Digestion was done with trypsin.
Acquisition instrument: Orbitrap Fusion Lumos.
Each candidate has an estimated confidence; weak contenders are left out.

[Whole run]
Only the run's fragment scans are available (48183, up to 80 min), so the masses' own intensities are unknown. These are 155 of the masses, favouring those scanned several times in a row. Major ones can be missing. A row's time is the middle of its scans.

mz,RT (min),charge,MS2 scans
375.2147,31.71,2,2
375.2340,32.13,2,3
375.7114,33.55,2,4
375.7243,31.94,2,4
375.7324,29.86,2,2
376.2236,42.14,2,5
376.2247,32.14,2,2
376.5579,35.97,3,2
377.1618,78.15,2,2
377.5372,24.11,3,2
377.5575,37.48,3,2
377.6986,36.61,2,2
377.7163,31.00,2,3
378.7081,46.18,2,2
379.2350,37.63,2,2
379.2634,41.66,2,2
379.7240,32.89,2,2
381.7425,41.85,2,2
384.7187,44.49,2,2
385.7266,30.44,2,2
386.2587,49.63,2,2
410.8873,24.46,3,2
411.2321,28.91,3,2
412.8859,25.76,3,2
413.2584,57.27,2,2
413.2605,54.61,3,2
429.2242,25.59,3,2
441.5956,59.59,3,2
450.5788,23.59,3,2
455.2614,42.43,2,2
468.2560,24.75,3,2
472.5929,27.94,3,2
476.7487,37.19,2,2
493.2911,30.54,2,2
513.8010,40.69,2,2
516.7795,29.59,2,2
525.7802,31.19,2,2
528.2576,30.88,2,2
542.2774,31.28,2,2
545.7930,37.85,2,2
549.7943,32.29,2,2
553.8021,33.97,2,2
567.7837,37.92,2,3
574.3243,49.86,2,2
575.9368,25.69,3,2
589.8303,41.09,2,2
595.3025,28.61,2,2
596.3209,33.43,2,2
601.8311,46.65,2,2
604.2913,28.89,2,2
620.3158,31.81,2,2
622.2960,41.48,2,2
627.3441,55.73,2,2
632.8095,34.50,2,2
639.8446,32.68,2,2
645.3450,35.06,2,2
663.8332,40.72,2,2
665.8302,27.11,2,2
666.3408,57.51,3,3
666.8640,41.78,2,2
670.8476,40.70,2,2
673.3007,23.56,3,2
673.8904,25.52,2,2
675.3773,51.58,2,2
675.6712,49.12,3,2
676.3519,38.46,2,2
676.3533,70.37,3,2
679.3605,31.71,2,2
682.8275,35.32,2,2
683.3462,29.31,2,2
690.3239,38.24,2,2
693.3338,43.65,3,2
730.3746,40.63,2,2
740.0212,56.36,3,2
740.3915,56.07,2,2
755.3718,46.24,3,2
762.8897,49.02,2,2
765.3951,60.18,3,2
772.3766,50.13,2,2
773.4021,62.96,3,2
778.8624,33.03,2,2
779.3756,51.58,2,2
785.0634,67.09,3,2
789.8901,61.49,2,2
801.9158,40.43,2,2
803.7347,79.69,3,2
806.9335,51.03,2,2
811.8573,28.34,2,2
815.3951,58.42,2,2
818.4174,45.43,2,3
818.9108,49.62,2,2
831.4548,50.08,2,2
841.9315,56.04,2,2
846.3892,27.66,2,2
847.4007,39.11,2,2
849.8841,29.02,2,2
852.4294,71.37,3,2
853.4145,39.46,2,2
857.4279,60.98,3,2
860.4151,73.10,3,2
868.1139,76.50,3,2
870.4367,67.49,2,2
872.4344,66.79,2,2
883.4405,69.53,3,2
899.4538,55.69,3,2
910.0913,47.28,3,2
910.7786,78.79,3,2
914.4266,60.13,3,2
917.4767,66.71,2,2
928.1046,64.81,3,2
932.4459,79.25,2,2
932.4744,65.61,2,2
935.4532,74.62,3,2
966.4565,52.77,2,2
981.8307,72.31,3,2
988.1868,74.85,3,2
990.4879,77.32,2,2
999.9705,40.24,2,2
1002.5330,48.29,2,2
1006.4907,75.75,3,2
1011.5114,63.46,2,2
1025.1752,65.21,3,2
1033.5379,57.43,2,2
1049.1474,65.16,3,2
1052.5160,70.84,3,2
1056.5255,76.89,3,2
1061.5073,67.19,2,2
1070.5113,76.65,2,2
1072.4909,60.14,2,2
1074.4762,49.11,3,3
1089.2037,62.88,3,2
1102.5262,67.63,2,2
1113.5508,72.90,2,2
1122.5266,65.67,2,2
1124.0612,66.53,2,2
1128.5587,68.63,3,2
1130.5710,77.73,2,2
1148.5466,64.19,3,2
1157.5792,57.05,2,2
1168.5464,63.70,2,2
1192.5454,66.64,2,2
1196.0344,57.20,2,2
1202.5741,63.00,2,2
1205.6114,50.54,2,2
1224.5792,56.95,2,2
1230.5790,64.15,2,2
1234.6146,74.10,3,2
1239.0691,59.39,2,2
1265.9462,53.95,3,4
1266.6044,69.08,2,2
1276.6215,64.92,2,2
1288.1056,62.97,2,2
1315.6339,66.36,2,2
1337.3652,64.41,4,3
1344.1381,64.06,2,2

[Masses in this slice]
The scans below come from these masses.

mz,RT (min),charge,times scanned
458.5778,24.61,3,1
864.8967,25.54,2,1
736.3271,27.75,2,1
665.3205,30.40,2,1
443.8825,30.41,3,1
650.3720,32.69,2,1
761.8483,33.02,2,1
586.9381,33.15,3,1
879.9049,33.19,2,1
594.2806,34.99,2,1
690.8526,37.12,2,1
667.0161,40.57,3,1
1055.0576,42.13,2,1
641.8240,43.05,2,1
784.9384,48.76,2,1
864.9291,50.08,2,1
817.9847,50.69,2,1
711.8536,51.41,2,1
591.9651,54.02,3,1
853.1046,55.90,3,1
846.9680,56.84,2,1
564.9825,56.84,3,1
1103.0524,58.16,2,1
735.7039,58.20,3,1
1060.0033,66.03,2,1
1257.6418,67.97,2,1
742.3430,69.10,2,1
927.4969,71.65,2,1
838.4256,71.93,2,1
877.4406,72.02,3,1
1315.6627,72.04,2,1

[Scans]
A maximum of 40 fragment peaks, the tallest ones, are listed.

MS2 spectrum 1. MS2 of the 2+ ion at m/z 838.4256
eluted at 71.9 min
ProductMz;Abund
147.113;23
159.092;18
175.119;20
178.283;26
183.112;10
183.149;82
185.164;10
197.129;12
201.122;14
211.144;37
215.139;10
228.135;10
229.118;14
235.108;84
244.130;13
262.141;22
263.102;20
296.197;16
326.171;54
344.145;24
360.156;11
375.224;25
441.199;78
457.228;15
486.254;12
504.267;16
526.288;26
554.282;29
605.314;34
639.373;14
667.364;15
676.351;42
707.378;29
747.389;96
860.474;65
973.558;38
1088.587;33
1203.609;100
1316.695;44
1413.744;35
Leading candidate: DFPLDDLLAATELDK, probability 0.99
Interpreted peaks: 1203.609 y11+, 747.389 y7+, 235.108 a2+, 183.149 PL-CO internal, 441.199 PLDD internal, 860.474 y8+, 326.171 PLD internal, 1316.695 y12+, 676.351 y6+, 973.558 y9+, 211.144 PL internal, 1413.744 y13+, 605.314 y5+, 1088.587 y10+, 707.378 y13++, 554.282 PLDDL internal, 375.224 y3+, 344.145 LDD internal, 147.113 y1+, 262.141 y2+, 263.102 b2+, 504.267 y4+, 457.228 LDDL internal, 667.364 PLDDLL internal, 201.122 LD-CO internal, 229.118 LD internal, 244.130 y2-H2O+, 486.254 y4-H2O+, 360.156 b3+

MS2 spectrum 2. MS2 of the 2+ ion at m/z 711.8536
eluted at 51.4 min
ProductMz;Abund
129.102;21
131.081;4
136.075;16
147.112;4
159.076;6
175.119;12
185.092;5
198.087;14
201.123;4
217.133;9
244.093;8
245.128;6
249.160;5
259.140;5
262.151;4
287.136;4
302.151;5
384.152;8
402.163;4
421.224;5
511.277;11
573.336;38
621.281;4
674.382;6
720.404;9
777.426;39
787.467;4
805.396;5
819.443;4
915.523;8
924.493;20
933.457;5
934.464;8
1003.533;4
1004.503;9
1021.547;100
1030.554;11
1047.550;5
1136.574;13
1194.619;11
Leading candidate: GTGADPFGFPTISR, probability 0.99
Interpreted peaks: 1021.547 y9+, 777.426 y7+, 573.336 y5+, 924.493 y8+, 198.087 b3-H2O+, 1136.574 y10+, 175.119 y1+, 511.277 y9++, 720.404 y6+, 244.093 GAD internal, 384.152 b5-H2O+, 159.076 b2+, 245.128 y2-NH3+, 302.151 PFG internal, 259.140 a4+, 402.163 b5+, 1003.533 y9-H2O+, 262.151 y2+, 131.081 a2+, 287.136 b4+, 201.123 IS internal
Likely also present: KVFIDSAIEMLR, charge 2, m/z 711.40; its peaks: 819.443 y7+, 934.464 y8+, 1047.550 y9+, 1194.619 y10+

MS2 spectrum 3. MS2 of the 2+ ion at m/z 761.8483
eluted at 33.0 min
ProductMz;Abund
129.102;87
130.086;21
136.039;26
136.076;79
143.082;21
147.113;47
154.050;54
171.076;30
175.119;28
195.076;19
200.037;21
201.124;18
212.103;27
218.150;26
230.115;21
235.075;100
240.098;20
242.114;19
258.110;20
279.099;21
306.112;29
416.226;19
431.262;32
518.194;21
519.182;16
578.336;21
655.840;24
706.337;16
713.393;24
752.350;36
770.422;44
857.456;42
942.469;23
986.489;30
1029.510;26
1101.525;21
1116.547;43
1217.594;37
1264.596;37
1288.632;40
Leading candidate: SM[Oxidation]ATSSSNYFNVAK, probability 0.99
Interpreted peaks: 235.075 b2+, 129.102 y1-H2O+, 136.076 imm. Y, 147.113 y1+, 1116.547 y10+, 1288.632 y12+, 1217.594 y11+, 431.262 y4+, 171.076 b2-CH4SO+, 306.112 b3+, 1029.510 y9+, 218.150 y2+, 942.469 y8+, 578.336 y5+, 130.086 y1-NH3+, 242.114 b3-CH4SO+, 201.124 y2-NH3+

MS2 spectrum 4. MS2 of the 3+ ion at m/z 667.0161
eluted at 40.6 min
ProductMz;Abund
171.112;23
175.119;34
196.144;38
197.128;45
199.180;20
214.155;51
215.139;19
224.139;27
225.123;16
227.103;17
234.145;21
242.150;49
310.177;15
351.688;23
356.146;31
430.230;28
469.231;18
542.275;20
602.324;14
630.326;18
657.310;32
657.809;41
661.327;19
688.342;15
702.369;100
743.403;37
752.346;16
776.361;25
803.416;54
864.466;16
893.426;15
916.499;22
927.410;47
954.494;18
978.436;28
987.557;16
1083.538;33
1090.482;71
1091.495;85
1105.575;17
Leading candidate: LGIDKTDPNELTPEEISK, probability 0.90
Interpreted peaks: 702.369 y6+, 803.416 y7+, 743.403 b7+, 1083.538 b10+, 356.146 PEE internal, 171.112 b2+, 351.688 y6++, 916.499 y8+, 234.145 y2+, 542.275 b10++, 469.231 b9-NH3++, 954.494 b9+

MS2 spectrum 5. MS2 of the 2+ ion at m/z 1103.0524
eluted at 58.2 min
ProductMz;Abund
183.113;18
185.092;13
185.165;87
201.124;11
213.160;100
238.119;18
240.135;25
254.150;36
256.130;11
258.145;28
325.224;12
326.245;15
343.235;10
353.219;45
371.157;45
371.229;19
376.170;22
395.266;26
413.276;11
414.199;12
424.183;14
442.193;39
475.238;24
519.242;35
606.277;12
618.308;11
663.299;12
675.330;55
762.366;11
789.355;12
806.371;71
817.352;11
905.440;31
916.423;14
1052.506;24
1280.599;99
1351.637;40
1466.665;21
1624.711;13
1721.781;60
Leading candidate: none found

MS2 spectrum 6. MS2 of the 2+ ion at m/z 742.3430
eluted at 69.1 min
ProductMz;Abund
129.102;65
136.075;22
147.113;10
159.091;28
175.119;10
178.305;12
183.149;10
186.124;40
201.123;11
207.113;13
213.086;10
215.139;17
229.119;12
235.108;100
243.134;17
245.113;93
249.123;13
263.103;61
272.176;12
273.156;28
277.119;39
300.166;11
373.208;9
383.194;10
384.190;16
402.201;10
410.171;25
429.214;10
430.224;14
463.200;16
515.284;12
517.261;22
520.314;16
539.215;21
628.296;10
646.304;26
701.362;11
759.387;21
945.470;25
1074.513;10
Leading candidate: DFFEWLESGKPE, probability 0.99
Interpreted peaks: 235.108 a2+, 245.113 y2+, 263.103 b2+, 186.124 GK internal, 277.119 FE internal, 159.091 imm. W, 273.156 SGK internal, 646.304 y6+, 410.171 b3+, 945.470 y8+, 517.261 y5+, 759.387 y7+, 539.215 b4+, 243.134 LE internal, 215.139 LE-CO internal, 463.200 FEW internal, 249.123 FE-CO internal, 429.214 EWL internal, 1074.513 y9+, 628.296 y6-H2O+, 402.201 ESGK internal, 373.208 y3+

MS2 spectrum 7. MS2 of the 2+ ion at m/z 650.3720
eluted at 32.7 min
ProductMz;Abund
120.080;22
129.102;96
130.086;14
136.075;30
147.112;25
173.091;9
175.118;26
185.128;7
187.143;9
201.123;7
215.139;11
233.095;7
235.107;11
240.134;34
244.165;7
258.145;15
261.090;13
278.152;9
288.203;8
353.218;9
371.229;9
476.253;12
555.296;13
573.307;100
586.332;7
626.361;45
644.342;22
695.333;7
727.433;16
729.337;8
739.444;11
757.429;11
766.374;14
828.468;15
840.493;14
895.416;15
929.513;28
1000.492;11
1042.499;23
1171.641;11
Leading candidate: KEITALAPPTMK, probability 0.99
Interpreted peaks: 573.307 y5+, 129.102 y1-H2O+, 240.134 b2-H2O+, 929.513 y9+, 147.112 y1+, 644.342 y6+, 727.433 b7+, 258.145 b2+, 828.468 y8+, 130.086 y1-NH3+, 555.296 y5-H2O+, 476.253 y4+, 215.139 IT internal, 757.429 y7+, 1171.641 y11+, 371.229 b3+, 187.143 IT-CO internal, 173.091 TA internal, 278.152 y2+, 353.218 b3-H2O+, 233.095 TM internal, 185.128 AL internal

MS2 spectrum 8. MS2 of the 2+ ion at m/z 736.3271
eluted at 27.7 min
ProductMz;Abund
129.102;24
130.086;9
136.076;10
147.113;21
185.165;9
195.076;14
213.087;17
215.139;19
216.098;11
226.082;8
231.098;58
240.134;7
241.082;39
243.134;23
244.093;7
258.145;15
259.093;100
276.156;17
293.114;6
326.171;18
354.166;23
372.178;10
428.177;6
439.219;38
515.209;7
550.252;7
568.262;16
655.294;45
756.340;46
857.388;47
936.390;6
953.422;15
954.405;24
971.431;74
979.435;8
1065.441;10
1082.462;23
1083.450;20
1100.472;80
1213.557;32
Leading candidate: EELENTTSEYEK, probability 0.99
Interpreted peaks: 259.093 b2+, 1100.472 y9+, 971.431 y8+, 231.098 a2+, 857.388 y7+, 756.340 y6+, 655.294 y5+, 241.082 b2-H2O+, 439.219 y3+, 1213.557 y10+, 129.102 y1-H2O+, 954.405 y8-NH3+, 354.166 b3-H2O+, 243.134 EL internal, 1082.462 y9-H2O+, 147.113 y1+, 1083.450 y9-NH3+, 215.139 EL-CO internal, 276.156 y2+, 568.262 y4+, 953.422 y8-H2O+, 258.145 y2-H2O+, 216.098 NT internal, 372.178 b3+, 136.076 imm. Y, 130.086 y1-NH3+, 226.082 EN-H2O internal, 550.252 y4-H2O+, 244.093 EN internal, 293.114 EY internal

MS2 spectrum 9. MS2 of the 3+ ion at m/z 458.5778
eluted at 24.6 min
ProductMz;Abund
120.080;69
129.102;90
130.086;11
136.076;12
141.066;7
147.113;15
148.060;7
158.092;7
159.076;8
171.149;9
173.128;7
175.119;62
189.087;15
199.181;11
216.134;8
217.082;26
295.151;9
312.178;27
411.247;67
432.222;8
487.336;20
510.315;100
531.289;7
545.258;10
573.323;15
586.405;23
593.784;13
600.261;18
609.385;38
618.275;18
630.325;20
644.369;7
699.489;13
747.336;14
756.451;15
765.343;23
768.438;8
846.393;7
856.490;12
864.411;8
Leading candidate: unidentified

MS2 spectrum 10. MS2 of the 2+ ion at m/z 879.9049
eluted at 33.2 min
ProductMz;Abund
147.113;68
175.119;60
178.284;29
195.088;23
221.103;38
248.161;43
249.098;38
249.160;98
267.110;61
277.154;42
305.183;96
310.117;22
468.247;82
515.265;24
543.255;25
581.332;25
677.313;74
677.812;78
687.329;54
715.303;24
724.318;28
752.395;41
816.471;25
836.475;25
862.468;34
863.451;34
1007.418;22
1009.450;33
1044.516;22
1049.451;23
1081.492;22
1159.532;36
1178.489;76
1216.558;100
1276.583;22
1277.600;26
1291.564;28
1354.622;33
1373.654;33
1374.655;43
Leading candidate: YLEHGDYEGNLYGTK, probability 0.99
Interpreted peaks: 1216.558 y11+, 249.160 a2+, 305.183 y3+, 468.247 y4+, 677.812 y12++ iso1, 1178.489 b10+, 677.313 y12++, 147.113 y1+, 267.110 EH internal, 248.161 y2+, 277.154 b2+, 752.395 y7+, 249.098 EH-H2O internal, 1159.532 y10+, 1291.564 b11+, 581.332 y5+, 543.255 b4+, 715.303 b6+, 515.265 a4+, 195.088 HG internal, 310.117 HGD internal, 1007.418 b8+, 1044.516 y9+

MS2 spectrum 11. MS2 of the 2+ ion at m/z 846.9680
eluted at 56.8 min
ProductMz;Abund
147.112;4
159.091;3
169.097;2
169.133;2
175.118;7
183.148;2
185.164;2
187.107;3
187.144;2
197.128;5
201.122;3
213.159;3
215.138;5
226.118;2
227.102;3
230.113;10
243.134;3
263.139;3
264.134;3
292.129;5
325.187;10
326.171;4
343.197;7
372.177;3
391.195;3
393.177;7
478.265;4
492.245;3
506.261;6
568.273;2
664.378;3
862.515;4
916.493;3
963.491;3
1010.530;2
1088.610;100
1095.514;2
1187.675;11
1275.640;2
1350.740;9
Leading candidate: ITQYVPEVVTFIQR, probability 0.99
Interpreted peaks: 1088.610 y9+, 1187.675 y10+, 325.187 b3-H2O+, 230.113 TQ internal, 1350.740 y11+, 393.177 TQY internal, 175.118 y1+, 343.197 b3+, 506.261 b4+, 197.128 b2-H2O+, 292.129 QY internal, 215.138 b2+, 862.515 y7+, 326.171 b3-NH3+, 478.265 a4+, 492.245 TQYV internal, 227.102 PE internal, 201.122 VT internal, 264.134 QY-CO internal, 391.195 QYV internal, 263.139 YV internal, 664.378 y5+, 187.144 a2+

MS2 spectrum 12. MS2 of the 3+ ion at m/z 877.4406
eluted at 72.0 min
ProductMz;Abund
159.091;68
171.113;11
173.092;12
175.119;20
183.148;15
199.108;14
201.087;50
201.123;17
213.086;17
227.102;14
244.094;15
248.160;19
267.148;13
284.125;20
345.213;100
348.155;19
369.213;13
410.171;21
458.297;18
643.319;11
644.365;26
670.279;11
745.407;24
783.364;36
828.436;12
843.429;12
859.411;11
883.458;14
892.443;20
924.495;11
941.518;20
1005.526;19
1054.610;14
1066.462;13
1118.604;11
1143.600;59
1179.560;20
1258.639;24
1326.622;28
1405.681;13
Leading candidate: unidentified

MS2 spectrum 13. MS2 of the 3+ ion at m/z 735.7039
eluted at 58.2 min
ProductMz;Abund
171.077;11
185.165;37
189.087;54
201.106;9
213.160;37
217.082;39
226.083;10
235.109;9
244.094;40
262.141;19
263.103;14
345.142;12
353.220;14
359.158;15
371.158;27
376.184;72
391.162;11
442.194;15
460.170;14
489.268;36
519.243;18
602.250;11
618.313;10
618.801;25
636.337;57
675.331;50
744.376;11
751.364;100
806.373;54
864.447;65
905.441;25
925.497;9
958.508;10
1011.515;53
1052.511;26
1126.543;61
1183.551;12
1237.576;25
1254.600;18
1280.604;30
Leading candidate: VIISAPSADAPMFVMGVNE[Methyl]DK, probability 0.80; else VIISAPSADAPMFVMGVNED[Methyl]K, probability 0.05; else another sequence or form, probability 0.15
Same sequence; the site is what is uncertain.
Interpreted peaks, taking the likeliest candidate: 806.373 y7+, 675.331 y6+, 185.165 a2+, 213.160 b2+, 1280.604 y11+, 371.158 PSAD internal, 1052.511 y9+, 905.441 y8+, 262.141 y2+, 519.243 y4+, 442.194 PSADA internal, 345.142 SADA internal, 1183.551 y10+, 618.313 y5+, 925.497 b10+

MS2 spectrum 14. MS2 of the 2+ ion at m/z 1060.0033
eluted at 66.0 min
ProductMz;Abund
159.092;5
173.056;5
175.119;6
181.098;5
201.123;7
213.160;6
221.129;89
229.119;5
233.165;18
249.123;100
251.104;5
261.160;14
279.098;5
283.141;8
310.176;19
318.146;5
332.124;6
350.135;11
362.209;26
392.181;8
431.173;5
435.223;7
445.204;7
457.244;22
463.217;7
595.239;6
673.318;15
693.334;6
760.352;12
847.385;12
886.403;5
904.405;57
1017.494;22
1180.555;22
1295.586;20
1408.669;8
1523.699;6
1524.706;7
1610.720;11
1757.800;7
Leading candidate: TFIFSDIDYIGSSSEFYK, probability 0.99
Interpreted peaks: 249.123 b2+, 221.129 a2+, 904.405 y8+, 362.209 b3+, 457.244 y3+, 1180.555 y10+, 1017.494 y9+, 1295.586 y11+, 310.176 y2+, 233.165 FI-CO internal, 673.318 y5+, 261.160 FI internal, 847.385 y7+, 760.352 y6+, 1610.720 y14+, 350.135 FSD internal, 392.181 IDY internal, 1408.669 y12+, 201.123 DI-CO internal, 1757.800 y15+, 463.217 IFSD internal, 1524.706 y13+ iso1, 1523.699 y13+, 693.334 b6-H2O+, 332.124 FSD-H2O internal, 886.403 y8-H2O+, 279.098 DY internal, 251.104 DY-CO internal, 229.119 DI internal

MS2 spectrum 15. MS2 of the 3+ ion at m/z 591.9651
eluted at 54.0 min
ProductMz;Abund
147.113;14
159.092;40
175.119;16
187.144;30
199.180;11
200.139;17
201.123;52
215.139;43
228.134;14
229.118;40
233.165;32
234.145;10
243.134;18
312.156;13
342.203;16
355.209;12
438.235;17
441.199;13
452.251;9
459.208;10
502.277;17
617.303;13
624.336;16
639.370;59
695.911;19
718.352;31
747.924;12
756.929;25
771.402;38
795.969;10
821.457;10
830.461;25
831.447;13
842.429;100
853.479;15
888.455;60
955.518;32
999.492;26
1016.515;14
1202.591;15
Leading candidate: LEDTLWQGLTDFHAK, probability 0.99
Interpreted peaks: 888.455 y8+, 201.123 y2-NH3+, 215.139 a2+, 159.092 imm. W, 718.352 y6+, 999.492 y9-NH3+, 243.134 b2+, 200.139 y2-H2O+, 502.277 y4+, 1202.591 y10+, 1016.515 y9+, 147.113 y1+, 617.303 y5+, 441.199 b4-H2O+, 355.209 y3+, 459.208 b4+

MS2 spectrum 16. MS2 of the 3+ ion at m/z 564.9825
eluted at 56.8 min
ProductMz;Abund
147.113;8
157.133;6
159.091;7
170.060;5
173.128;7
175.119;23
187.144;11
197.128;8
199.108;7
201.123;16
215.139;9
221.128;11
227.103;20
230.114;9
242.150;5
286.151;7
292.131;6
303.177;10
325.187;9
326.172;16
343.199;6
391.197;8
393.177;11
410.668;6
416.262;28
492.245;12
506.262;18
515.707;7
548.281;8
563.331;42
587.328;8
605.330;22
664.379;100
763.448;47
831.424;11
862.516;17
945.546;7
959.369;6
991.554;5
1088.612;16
Same neutral mass as scan 11, in a different charge state and at about the same time. The peaks in common include that scan's b2+, b3+, b4+, y1+, y5+, y7+ and y9+.
Leading candidate: ITQYVPEVVTFIQR, probability 0.99
Interpreted peaks: 664.379 y5+, 763.448 y6+, 563.331 y4+, 416.262 y3+, 175.119 y1+, 605.330 b5+, 227.103 PE internal, 506.262 b4+, 862.516 y7+, 326.172 b3-NH3+, 1088.612 y9+, 201.123 VT internal, 492.245 TQYV internal, 393.177 TQY internal, 831.424 b7+, 187.144 a2+, 303.177 y2+, 325.187 b3-H2O+, 230.114 TQ internal, 215.139 b2+, 391.197 QYV internal, 197.128 b2-H2O+, 286.151 y2-NH3+, 173.128 VT-CO internal, 199.108 PE-CO internal, 343.199 b3+, 292.131 QY internal, 991.554 y8+, 242.150 IQ internal

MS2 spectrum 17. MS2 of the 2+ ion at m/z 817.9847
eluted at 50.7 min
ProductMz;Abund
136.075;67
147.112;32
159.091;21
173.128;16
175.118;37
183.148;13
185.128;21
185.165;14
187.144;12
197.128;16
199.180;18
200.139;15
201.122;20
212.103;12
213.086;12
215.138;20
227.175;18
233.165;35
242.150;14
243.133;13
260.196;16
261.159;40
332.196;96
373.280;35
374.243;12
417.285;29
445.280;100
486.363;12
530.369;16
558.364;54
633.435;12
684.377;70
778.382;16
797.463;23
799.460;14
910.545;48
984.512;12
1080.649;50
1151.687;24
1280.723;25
Leading candidate: LLQEAGILIPQGGVAR, probability 0.99
Interpreted peaks: 684.377 y7+, 1080.649 y11+, 910.545 y9+, 175.118 y1+, 1280.723 y13+, 1151.687 y12+, 797.463 y8+, 227.175 b2+, 199.180 a2+, 242.150 AGI internal

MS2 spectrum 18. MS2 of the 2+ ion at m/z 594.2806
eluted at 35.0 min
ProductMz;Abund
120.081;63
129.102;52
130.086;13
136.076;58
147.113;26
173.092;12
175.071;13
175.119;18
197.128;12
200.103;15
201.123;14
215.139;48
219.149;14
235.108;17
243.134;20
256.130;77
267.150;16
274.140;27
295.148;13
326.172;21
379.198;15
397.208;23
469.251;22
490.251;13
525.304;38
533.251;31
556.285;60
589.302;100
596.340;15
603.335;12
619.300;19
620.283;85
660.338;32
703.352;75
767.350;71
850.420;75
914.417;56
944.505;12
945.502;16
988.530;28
Leading candidate: SSVFFSGGM[Oxidation]PR, probability 0.98
Interpreted peaks: 620.283 y6+, 256.130 b3-H2O+, 850.420 y8-CH4SO+, 703.352 y7-CH4SO+, 767.350 y7+, 120.081 imm. F, 556.285 y6-CH4SO+, 914.417 y8+, 533.251 y5+, 274.140 b3+, 469.251 y5-CH4SO+, 175.119 y1+, 175.071 b2+

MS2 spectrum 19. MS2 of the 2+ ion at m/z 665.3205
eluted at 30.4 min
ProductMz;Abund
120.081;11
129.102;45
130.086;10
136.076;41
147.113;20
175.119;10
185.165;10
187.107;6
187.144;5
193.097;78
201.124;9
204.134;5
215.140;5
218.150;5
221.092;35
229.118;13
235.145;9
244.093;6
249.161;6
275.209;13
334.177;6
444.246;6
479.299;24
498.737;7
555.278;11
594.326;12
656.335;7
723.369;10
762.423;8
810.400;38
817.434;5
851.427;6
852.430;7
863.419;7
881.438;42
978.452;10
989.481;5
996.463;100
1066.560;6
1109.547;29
Leading candidate: GYIDASEDGFKK, probability 0.99
Interpreted peaks: 996.463 y9+, 193.097 a2+, 129.102 y1-H2O+, 881.438 y8+, 136.076 imm. Y, 810.400 y7+, 221.092 b2+, 1109.547 y10+, 479.299 y4+, 147.113 y1+, 275.209 y2+, 229.118 ID internal, 594.326 y5+, 120.081 imm. F, 555.278 y10++, 130.086 y1-NH3+, 978.452 y9-H2O+, 723.369 y6+, 201.124 ID-CO internal, 498.737 y9++, 863.419 y8-H2O+, 334.177 b3+

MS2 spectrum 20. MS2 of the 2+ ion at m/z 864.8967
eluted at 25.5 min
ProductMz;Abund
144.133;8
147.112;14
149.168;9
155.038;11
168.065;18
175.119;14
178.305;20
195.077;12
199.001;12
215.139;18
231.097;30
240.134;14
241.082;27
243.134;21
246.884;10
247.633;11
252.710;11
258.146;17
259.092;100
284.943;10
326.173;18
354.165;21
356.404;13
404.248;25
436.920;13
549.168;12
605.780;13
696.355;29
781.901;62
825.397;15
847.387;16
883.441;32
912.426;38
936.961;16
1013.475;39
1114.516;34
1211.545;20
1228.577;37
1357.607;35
Against scan 8, the neutral mass is about 257.14 Da heavier. The peaks in common include that scan's b2+ and y1+. Shifted by that mass: that scan's y3+ to 696.355 (y5+ here), y4+ to 825.397 (y6+ here), y5+ to 912.426 (y7+ here), y6+ to 1013.475 (y8+ here), y7+ to 1114.516 (y9+ here).
Leading candidate: EELENTTSEYEKEK, probability 0.99
Interpreted peaks: 259.092 b2+, 1013.475 y8+, 912.426 y7+, 1228.577 y10+, 1357.607 y11+, 1114.516 y9+, 231.097 a2+, 696.355 y5+, 241.082 b2-H2O+, 404.248 y3+, 243.134 EL internal, 354.165 b3-H2O+, 1211.545 y10-NH3+, 215.139 EL-CO internal, 258.146 y2-H2O+, 825.397 y6+, 147.112 y1+, 605.780 y10-H2O++

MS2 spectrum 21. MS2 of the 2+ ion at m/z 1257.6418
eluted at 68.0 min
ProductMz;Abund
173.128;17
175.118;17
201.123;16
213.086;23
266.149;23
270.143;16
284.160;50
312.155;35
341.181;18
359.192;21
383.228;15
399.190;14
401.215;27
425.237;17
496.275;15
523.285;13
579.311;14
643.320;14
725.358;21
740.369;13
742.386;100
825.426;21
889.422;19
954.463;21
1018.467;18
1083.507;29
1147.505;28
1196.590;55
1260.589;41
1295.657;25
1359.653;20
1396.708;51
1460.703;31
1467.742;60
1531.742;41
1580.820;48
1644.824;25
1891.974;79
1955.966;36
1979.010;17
Leading candidate: LSTVASPDVLATVLEEM[Oxidation]PPFPER, probability 0.99
Interpreted peaks: 742.386 y6+, 1891.974 y17-CH4SO+, 1467.742 y13-CH4SO+, 1196.590 y10-CH4SO+, 1396.708 y12-CH4SO+, 284.160 b3-H2O+, 1580.820 y14-CH4SO+, 1260.589 y10+, 1531.742 y13+, 1955.966 y17+, 312.155 PDV internal, 1460.703 y12+, 1083.507 y9-CH4SO+, 1147.505 y9+, 401.215 y3+, 1644.824 y14+, 1295.657 y11-CH4SO+, 213.086 PD internal, 954.463 y8-CH4SO+, 825.426 y7-CH4SO+, 725.358 y6-NH3+, 359.192 STVA internal, 1359.653 y11+, 889.422 y7+, 1018.467 y8+, 1979.010 y18-CH4SO+, 175.118 y1+, 173.128 a2+, 425.237 PDVL internal, 201.123 b2+, 383.228 b4-H2O+, 496.275 PDVLA internal

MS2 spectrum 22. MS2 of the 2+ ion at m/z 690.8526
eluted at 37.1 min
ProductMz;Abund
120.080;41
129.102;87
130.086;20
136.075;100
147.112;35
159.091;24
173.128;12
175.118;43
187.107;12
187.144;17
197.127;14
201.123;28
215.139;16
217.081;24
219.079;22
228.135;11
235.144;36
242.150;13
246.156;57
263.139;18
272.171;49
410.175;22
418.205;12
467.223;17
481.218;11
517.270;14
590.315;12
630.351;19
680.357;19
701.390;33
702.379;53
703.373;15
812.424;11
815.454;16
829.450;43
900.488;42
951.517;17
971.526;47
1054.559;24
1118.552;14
Leading candidate: YVM[Oxidation]AAQALVGDAR, probability 0.99
Interpreted peaks: 136.075 imm. Y, 246.156 y2+, 971.526 y10+, 175.118 y1+, 829.450 y8+, 900.488 y9+, 235.144 a2+, 701.390 y7+, 1054.559 y11-CH4SO+, 219.079 M[Oxidation]A internal, 410.175 b3+, 630.351 y6+, 263.139 b2+, 517.270 y5+, 1118.552 y11+, 418.205 y4+, 812.424 y8-NH3+, 481.218 b4+

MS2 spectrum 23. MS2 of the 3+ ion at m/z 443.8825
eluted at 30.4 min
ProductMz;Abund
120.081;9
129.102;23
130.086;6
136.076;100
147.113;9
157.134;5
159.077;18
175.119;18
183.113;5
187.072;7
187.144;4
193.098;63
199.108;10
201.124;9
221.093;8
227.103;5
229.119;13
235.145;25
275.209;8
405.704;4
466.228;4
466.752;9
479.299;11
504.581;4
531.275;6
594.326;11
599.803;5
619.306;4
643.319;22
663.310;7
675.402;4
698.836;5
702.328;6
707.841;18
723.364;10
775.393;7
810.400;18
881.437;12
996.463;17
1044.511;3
Same neutral mass as scan 19, at another charge and at about the same time. Shared peaks include scan 19's y1+, y2+, y4+, y5+, y6+, y7+, y8+ and y9+.
Leading candidate: GYIDASEDGFKK, probability 0.99
Interpreted peaks: 136.076 imm. Y, 193.098 a2+, 129.102 y1-H2O+, 159.077 AS internal, 810.400 y7+, 996.463 y9+, 229.119 ID internal, 881.437 y8+, 479.299 y4+, 594.326 y5+, 723.364 y6+, 120.081 imm. F, 147.113 y1+, 201.124 ID-CO internal, 221.093 b2+, 275.209 y2+, 187.072 DA internal, 130.086 y1-NH3+, 405.704 y7++

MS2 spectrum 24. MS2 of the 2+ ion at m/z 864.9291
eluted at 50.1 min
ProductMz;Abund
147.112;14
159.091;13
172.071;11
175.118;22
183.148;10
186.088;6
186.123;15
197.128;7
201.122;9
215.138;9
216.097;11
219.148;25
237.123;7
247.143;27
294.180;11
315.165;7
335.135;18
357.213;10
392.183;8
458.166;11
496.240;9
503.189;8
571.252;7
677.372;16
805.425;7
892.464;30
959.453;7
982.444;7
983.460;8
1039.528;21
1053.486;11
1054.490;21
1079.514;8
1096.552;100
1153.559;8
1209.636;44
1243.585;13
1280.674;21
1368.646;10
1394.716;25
Leading candidate: NGYNALGFSQGGQFLR, probability 0.99
Interpreted peaks: 1096.552 y10+, 1209.636 y11+, 892.464 y8+, 1394.716 y13+, 175.118 y1+, 1039.528 y9+, 1280.674 y12+, 335.135 b3+, 677.372 y6+, 216.097 SQ internal, 172.071 b2+, 503.189 b5-NH3+, 805.425 y7+, 186.088 NA internal

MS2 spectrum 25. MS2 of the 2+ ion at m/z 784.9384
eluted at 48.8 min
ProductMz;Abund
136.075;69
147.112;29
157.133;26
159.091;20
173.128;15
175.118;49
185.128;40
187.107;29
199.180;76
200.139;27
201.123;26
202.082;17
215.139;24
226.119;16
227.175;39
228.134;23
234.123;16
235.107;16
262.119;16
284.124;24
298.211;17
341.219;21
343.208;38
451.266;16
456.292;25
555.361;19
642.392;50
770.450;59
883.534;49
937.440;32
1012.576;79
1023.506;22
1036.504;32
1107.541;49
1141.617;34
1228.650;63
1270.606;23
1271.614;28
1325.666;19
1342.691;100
Leading candidate: LINSEEIQSVIRPA, probability 0.99
Interpreted peaks: 1342.691 y12+, 1012.576 y9+, 199.180 a2+, 1228.650 y11+, 770.450 y7+, 642.392 y6+, 883.534 y8+, 227.175 b2+, 343.208 y3+, 1141.617 y10+, 187.107 y2+, 200.139 IN-CO internal, 456.292 y4+, 228.134 IN internal, 341.219 b3+, 555.361 y5+, 1325.666 y12-NH3+, 202.082 NS internal

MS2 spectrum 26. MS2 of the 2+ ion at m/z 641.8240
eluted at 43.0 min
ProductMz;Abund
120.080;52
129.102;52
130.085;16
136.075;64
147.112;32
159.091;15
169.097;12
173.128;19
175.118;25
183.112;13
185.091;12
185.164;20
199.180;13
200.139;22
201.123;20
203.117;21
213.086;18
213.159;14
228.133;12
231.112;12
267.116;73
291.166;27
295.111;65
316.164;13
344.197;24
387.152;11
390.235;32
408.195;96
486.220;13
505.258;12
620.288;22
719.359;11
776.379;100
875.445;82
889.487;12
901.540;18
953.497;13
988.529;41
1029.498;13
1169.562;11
Leading candidate: M[Oxidation]FLVGVDN[Deamidated]VGSK, probability 0.99
Interpreted peaks: 776.379 y8+, 408.195 b3+, 875.445 y9+, 267.116 a2+, 295.111 b2+, 129.102 y1-H2O+, 120.080 imm. F, 988.529 y10+, 147.112 y1+, 390.235 y4+, 291.166 y3+, 344.197 b3-CH4SO+, 620.288 y6+, 185.164 LV-CO internal, 130.085 y1-NH3+, 213.159 LV internal, 505.258 y5+, 231.112 b2-CH4SO+, 387.152 GVDN[Deamidated] internal, 719.359 y7+

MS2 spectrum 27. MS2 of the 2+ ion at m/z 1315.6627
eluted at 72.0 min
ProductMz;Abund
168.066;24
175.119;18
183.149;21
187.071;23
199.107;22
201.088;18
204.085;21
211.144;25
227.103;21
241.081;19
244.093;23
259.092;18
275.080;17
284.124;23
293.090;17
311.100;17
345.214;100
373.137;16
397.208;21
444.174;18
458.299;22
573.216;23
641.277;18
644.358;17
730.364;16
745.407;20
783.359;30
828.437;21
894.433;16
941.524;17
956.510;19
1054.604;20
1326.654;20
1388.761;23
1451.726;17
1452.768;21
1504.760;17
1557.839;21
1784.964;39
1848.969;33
Leading candidate: ADGGE[Methyl]EPLPEGIFWLLM[Oxidation]TGEIPTK, probability 0.25; else AD[Methyl]GGEEPLPEGIFWLLM[Oxidation]TGEIPTK, probability 0.10; else another sequence or form, probability 0.65
Same sequence; the site is what is uncertain.
Interpreted peaks, taking the likeliest candidate: 345.214 y3+, 783.359 b8+, 244.093 b3+, 284.124 PEG internal, 187.071 b2+, 573.216 b6+, 458.299 y4+, 397.208 LPEG internal, 745.407 y7+, 444.174 b5+, 644.358 y6+, 373.137 DGGE[Methyl] internal

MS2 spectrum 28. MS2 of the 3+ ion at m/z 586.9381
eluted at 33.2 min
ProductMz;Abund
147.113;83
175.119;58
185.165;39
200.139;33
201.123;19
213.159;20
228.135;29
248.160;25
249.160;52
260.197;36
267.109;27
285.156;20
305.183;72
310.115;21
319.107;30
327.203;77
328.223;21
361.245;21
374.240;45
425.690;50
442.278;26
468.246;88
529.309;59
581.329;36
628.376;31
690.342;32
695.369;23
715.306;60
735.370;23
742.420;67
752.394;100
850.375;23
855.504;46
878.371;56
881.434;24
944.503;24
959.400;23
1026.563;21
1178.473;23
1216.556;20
Same neutral mass as scan 10, at another charge and at about the same time. Recurring here: scan 10's b10+, y1+, y2+, y3+, y4+, y5+, y7+ and y11+.
Leading candidate: YLEHGDYEGNLYGTK, probability 0.99
Interpreted peaks: 752.394 y7+, 468.246 y4+, 147.113 y1+, 305.183 y3+, 715.306 b6+, 878.371 b7+, 249.160 a2+, 581.329 y5+, 200.139 NL-CO internal, 228.135 NL internal, 267.109 EH internal, 248.160 y2+, 881.434 y8+, 695.369 y6+, 850.375 a7+, 1178.473 b10+, 735.370 y7-NH3+, 310.115 HGD internal, 1216.556 y11+, 285.156 GNL internal

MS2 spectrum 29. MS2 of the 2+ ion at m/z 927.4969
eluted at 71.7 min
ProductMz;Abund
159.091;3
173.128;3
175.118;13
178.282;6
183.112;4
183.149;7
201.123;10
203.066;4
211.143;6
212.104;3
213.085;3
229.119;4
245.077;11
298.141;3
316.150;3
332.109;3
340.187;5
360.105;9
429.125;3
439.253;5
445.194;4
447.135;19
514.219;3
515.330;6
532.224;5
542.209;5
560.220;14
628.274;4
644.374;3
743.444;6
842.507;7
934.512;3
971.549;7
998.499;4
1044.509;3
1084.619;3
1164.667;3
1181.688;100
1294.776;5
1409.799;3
Leading candidate: ISDEDIPIEVVENLIR, probability 0.99
Interpreted peaks: 1181.688 y10+, 447.135 SDED internal, 560.220 b5+, 175.118 y1+, 245.077 DE internal, 201.123 b2+, 360.105 DED internal, 842.507 y7+, 183.149 IP-CO internal, 971.549 y8+, 743.444 y6+, 211.143 IP internal, 515.330 y4+, 439.253 DIPI internal, 1294.776 y11+, 532.224 a5+, 542.209 b5-H2O+, 340.187 PIE internal, 445.194 b4+, 183.112 b2-H2O+, 203.066 SD internal, 229.119 DI internal, 332.109 SDE internal, 1409.799 y12+, 316.150 b3+, 644.374 y5+, 1084.619 y9+, 173.128 a2+, 1164.667 y10-NH3+, 298.141 b3-H2O+

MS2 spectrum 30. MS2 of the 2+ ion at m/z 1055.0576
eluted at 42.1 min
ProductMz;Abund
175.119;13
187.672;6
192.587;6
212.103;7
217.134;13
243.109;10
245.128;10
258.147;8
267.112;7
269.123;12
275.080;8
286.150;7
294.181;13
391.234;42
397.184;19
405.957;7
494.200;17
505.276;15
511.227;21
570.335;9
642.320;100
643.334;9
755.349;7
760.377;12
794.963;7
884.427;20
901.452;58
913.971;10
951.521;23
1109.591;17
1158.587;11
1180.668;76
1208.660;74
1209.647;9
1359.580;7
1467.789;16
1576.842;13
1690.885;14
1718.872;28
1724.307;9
Leading candidate: IQREDPLVTGVPGNQNPFK, probability 0.90
Interpreted peaks: 642.320 b5+, 1180.668 a11+, 1208.660 b11+, 901.452 y8+, 391.234 y3+, 1718.872 b16+, 951.521 b8+, 511.227 PGNQN internal, 884.427 y8-NH3+, 397.184 PGNQ internal, 1109.591 b10+, 1467.789 y14+, 505.276 y4+, 1690.885 a16+, 294.181 y2+, 217.134 PF-CO internal, 269.123 PGN internal, 1158.587 y11+, 243.109 NQ internal, 245.128 PF internal, 258.147 VTG internal, 286.150 RE internal, 212.103 NP internal

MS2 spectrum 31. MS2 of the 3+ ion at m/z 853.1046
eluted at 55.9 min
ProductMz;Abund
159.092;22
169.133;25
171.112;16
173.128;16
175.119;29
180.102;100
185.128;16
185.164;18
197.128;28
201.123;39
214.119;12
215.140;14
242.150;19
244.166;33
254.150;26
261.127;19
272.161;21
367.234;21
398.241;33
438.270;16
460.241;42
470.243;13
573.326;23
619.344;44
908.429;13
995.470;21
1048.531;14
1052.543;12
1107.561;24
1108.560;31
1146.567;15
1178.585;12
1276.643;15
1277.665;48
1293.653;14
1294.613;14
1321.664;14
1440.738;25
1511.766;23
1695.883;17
Leading candidate: LM[Oxidation]NDTTAVALAYGIYKQDLPTDK, probability 0.90
Interpreted peaks: 1277.665 y11+, 460.241 y4+, 1108.560 y9+ iso1, 197.128 b2-CH4SO+, 254.150 TAV-H2O internal, 1440.738 y12+, 1107.561 y9+, 573.326 y5+, 1511.766 y13+, 272.161 TAV internal, 261.127 b2+, 242.150 AVA internal, 1695.883 y15+

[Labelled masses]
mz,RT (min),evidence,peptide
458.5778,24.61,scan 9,unknown
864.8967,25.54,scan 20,EELENTTSEYEKEK
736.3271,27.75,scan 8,EELENTTSEYEK
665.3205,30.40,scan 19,GYIDASEDGFKK
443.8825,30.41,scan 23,GYIDASEDGFKK
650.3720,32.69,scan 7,KEITALAPPTMK
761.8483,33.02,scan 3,SM[Oxidation]ATSSSNYFNVAK
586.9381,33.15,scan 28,YLEHGDYEGNLYGTK
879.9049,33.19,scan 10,YLEHGDYEGNLYGTK
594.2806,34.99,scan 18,SSVFFSGGM[Oxidation]PR
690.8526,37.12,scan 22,YVM[Oxidation]AAQALVGDAR
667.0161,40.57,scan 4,LGIDKTDPNELTPEEISK
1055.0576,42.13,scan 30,IQREDPLVTGVPGNQNPFK
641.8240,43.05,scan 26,M[Oxidation]FLVGVDN[Deamidated]VGSK
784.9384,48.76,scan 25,LINSEEIQSVIRPA
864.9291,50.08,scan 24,NGYNALGFSQGGQFLR
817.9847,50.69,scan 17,LLQEAGILIPQGGVAR
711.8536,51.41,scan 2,GTGADPFGFPTISR
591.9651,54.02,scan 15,LEDTLWQGLTDFHAK
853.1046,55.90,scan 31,LM[Oxidation]NDTTAVALAYGIYKQDLPTDK
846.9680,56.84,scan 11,ITQYVPEVVTFIQR
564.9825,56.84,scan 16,ITQYVPEVVTFIQR
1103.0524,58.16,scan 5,unknown
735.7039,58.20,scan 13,VIISAPSADAPMFVMGVNE[Methyl]DK (site uncertain)
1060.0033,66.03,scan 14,TFIFSDIDYIGSSSEFYK
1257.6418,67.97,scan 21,LSTVASPDVLATVLEEM[Oxidation]PPFPER
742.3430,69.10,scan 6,DFFEWLESGKPE
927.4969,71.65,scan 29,ISDEDIPIEVVENLIR
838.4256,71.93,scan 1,DFPLDDLLAATELDK
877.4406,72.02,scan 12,unknown
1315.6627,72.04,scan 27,ADGGE[Methyl]EPLPEGIFWLLM[Oxidation]TGEIPTK (only a guess)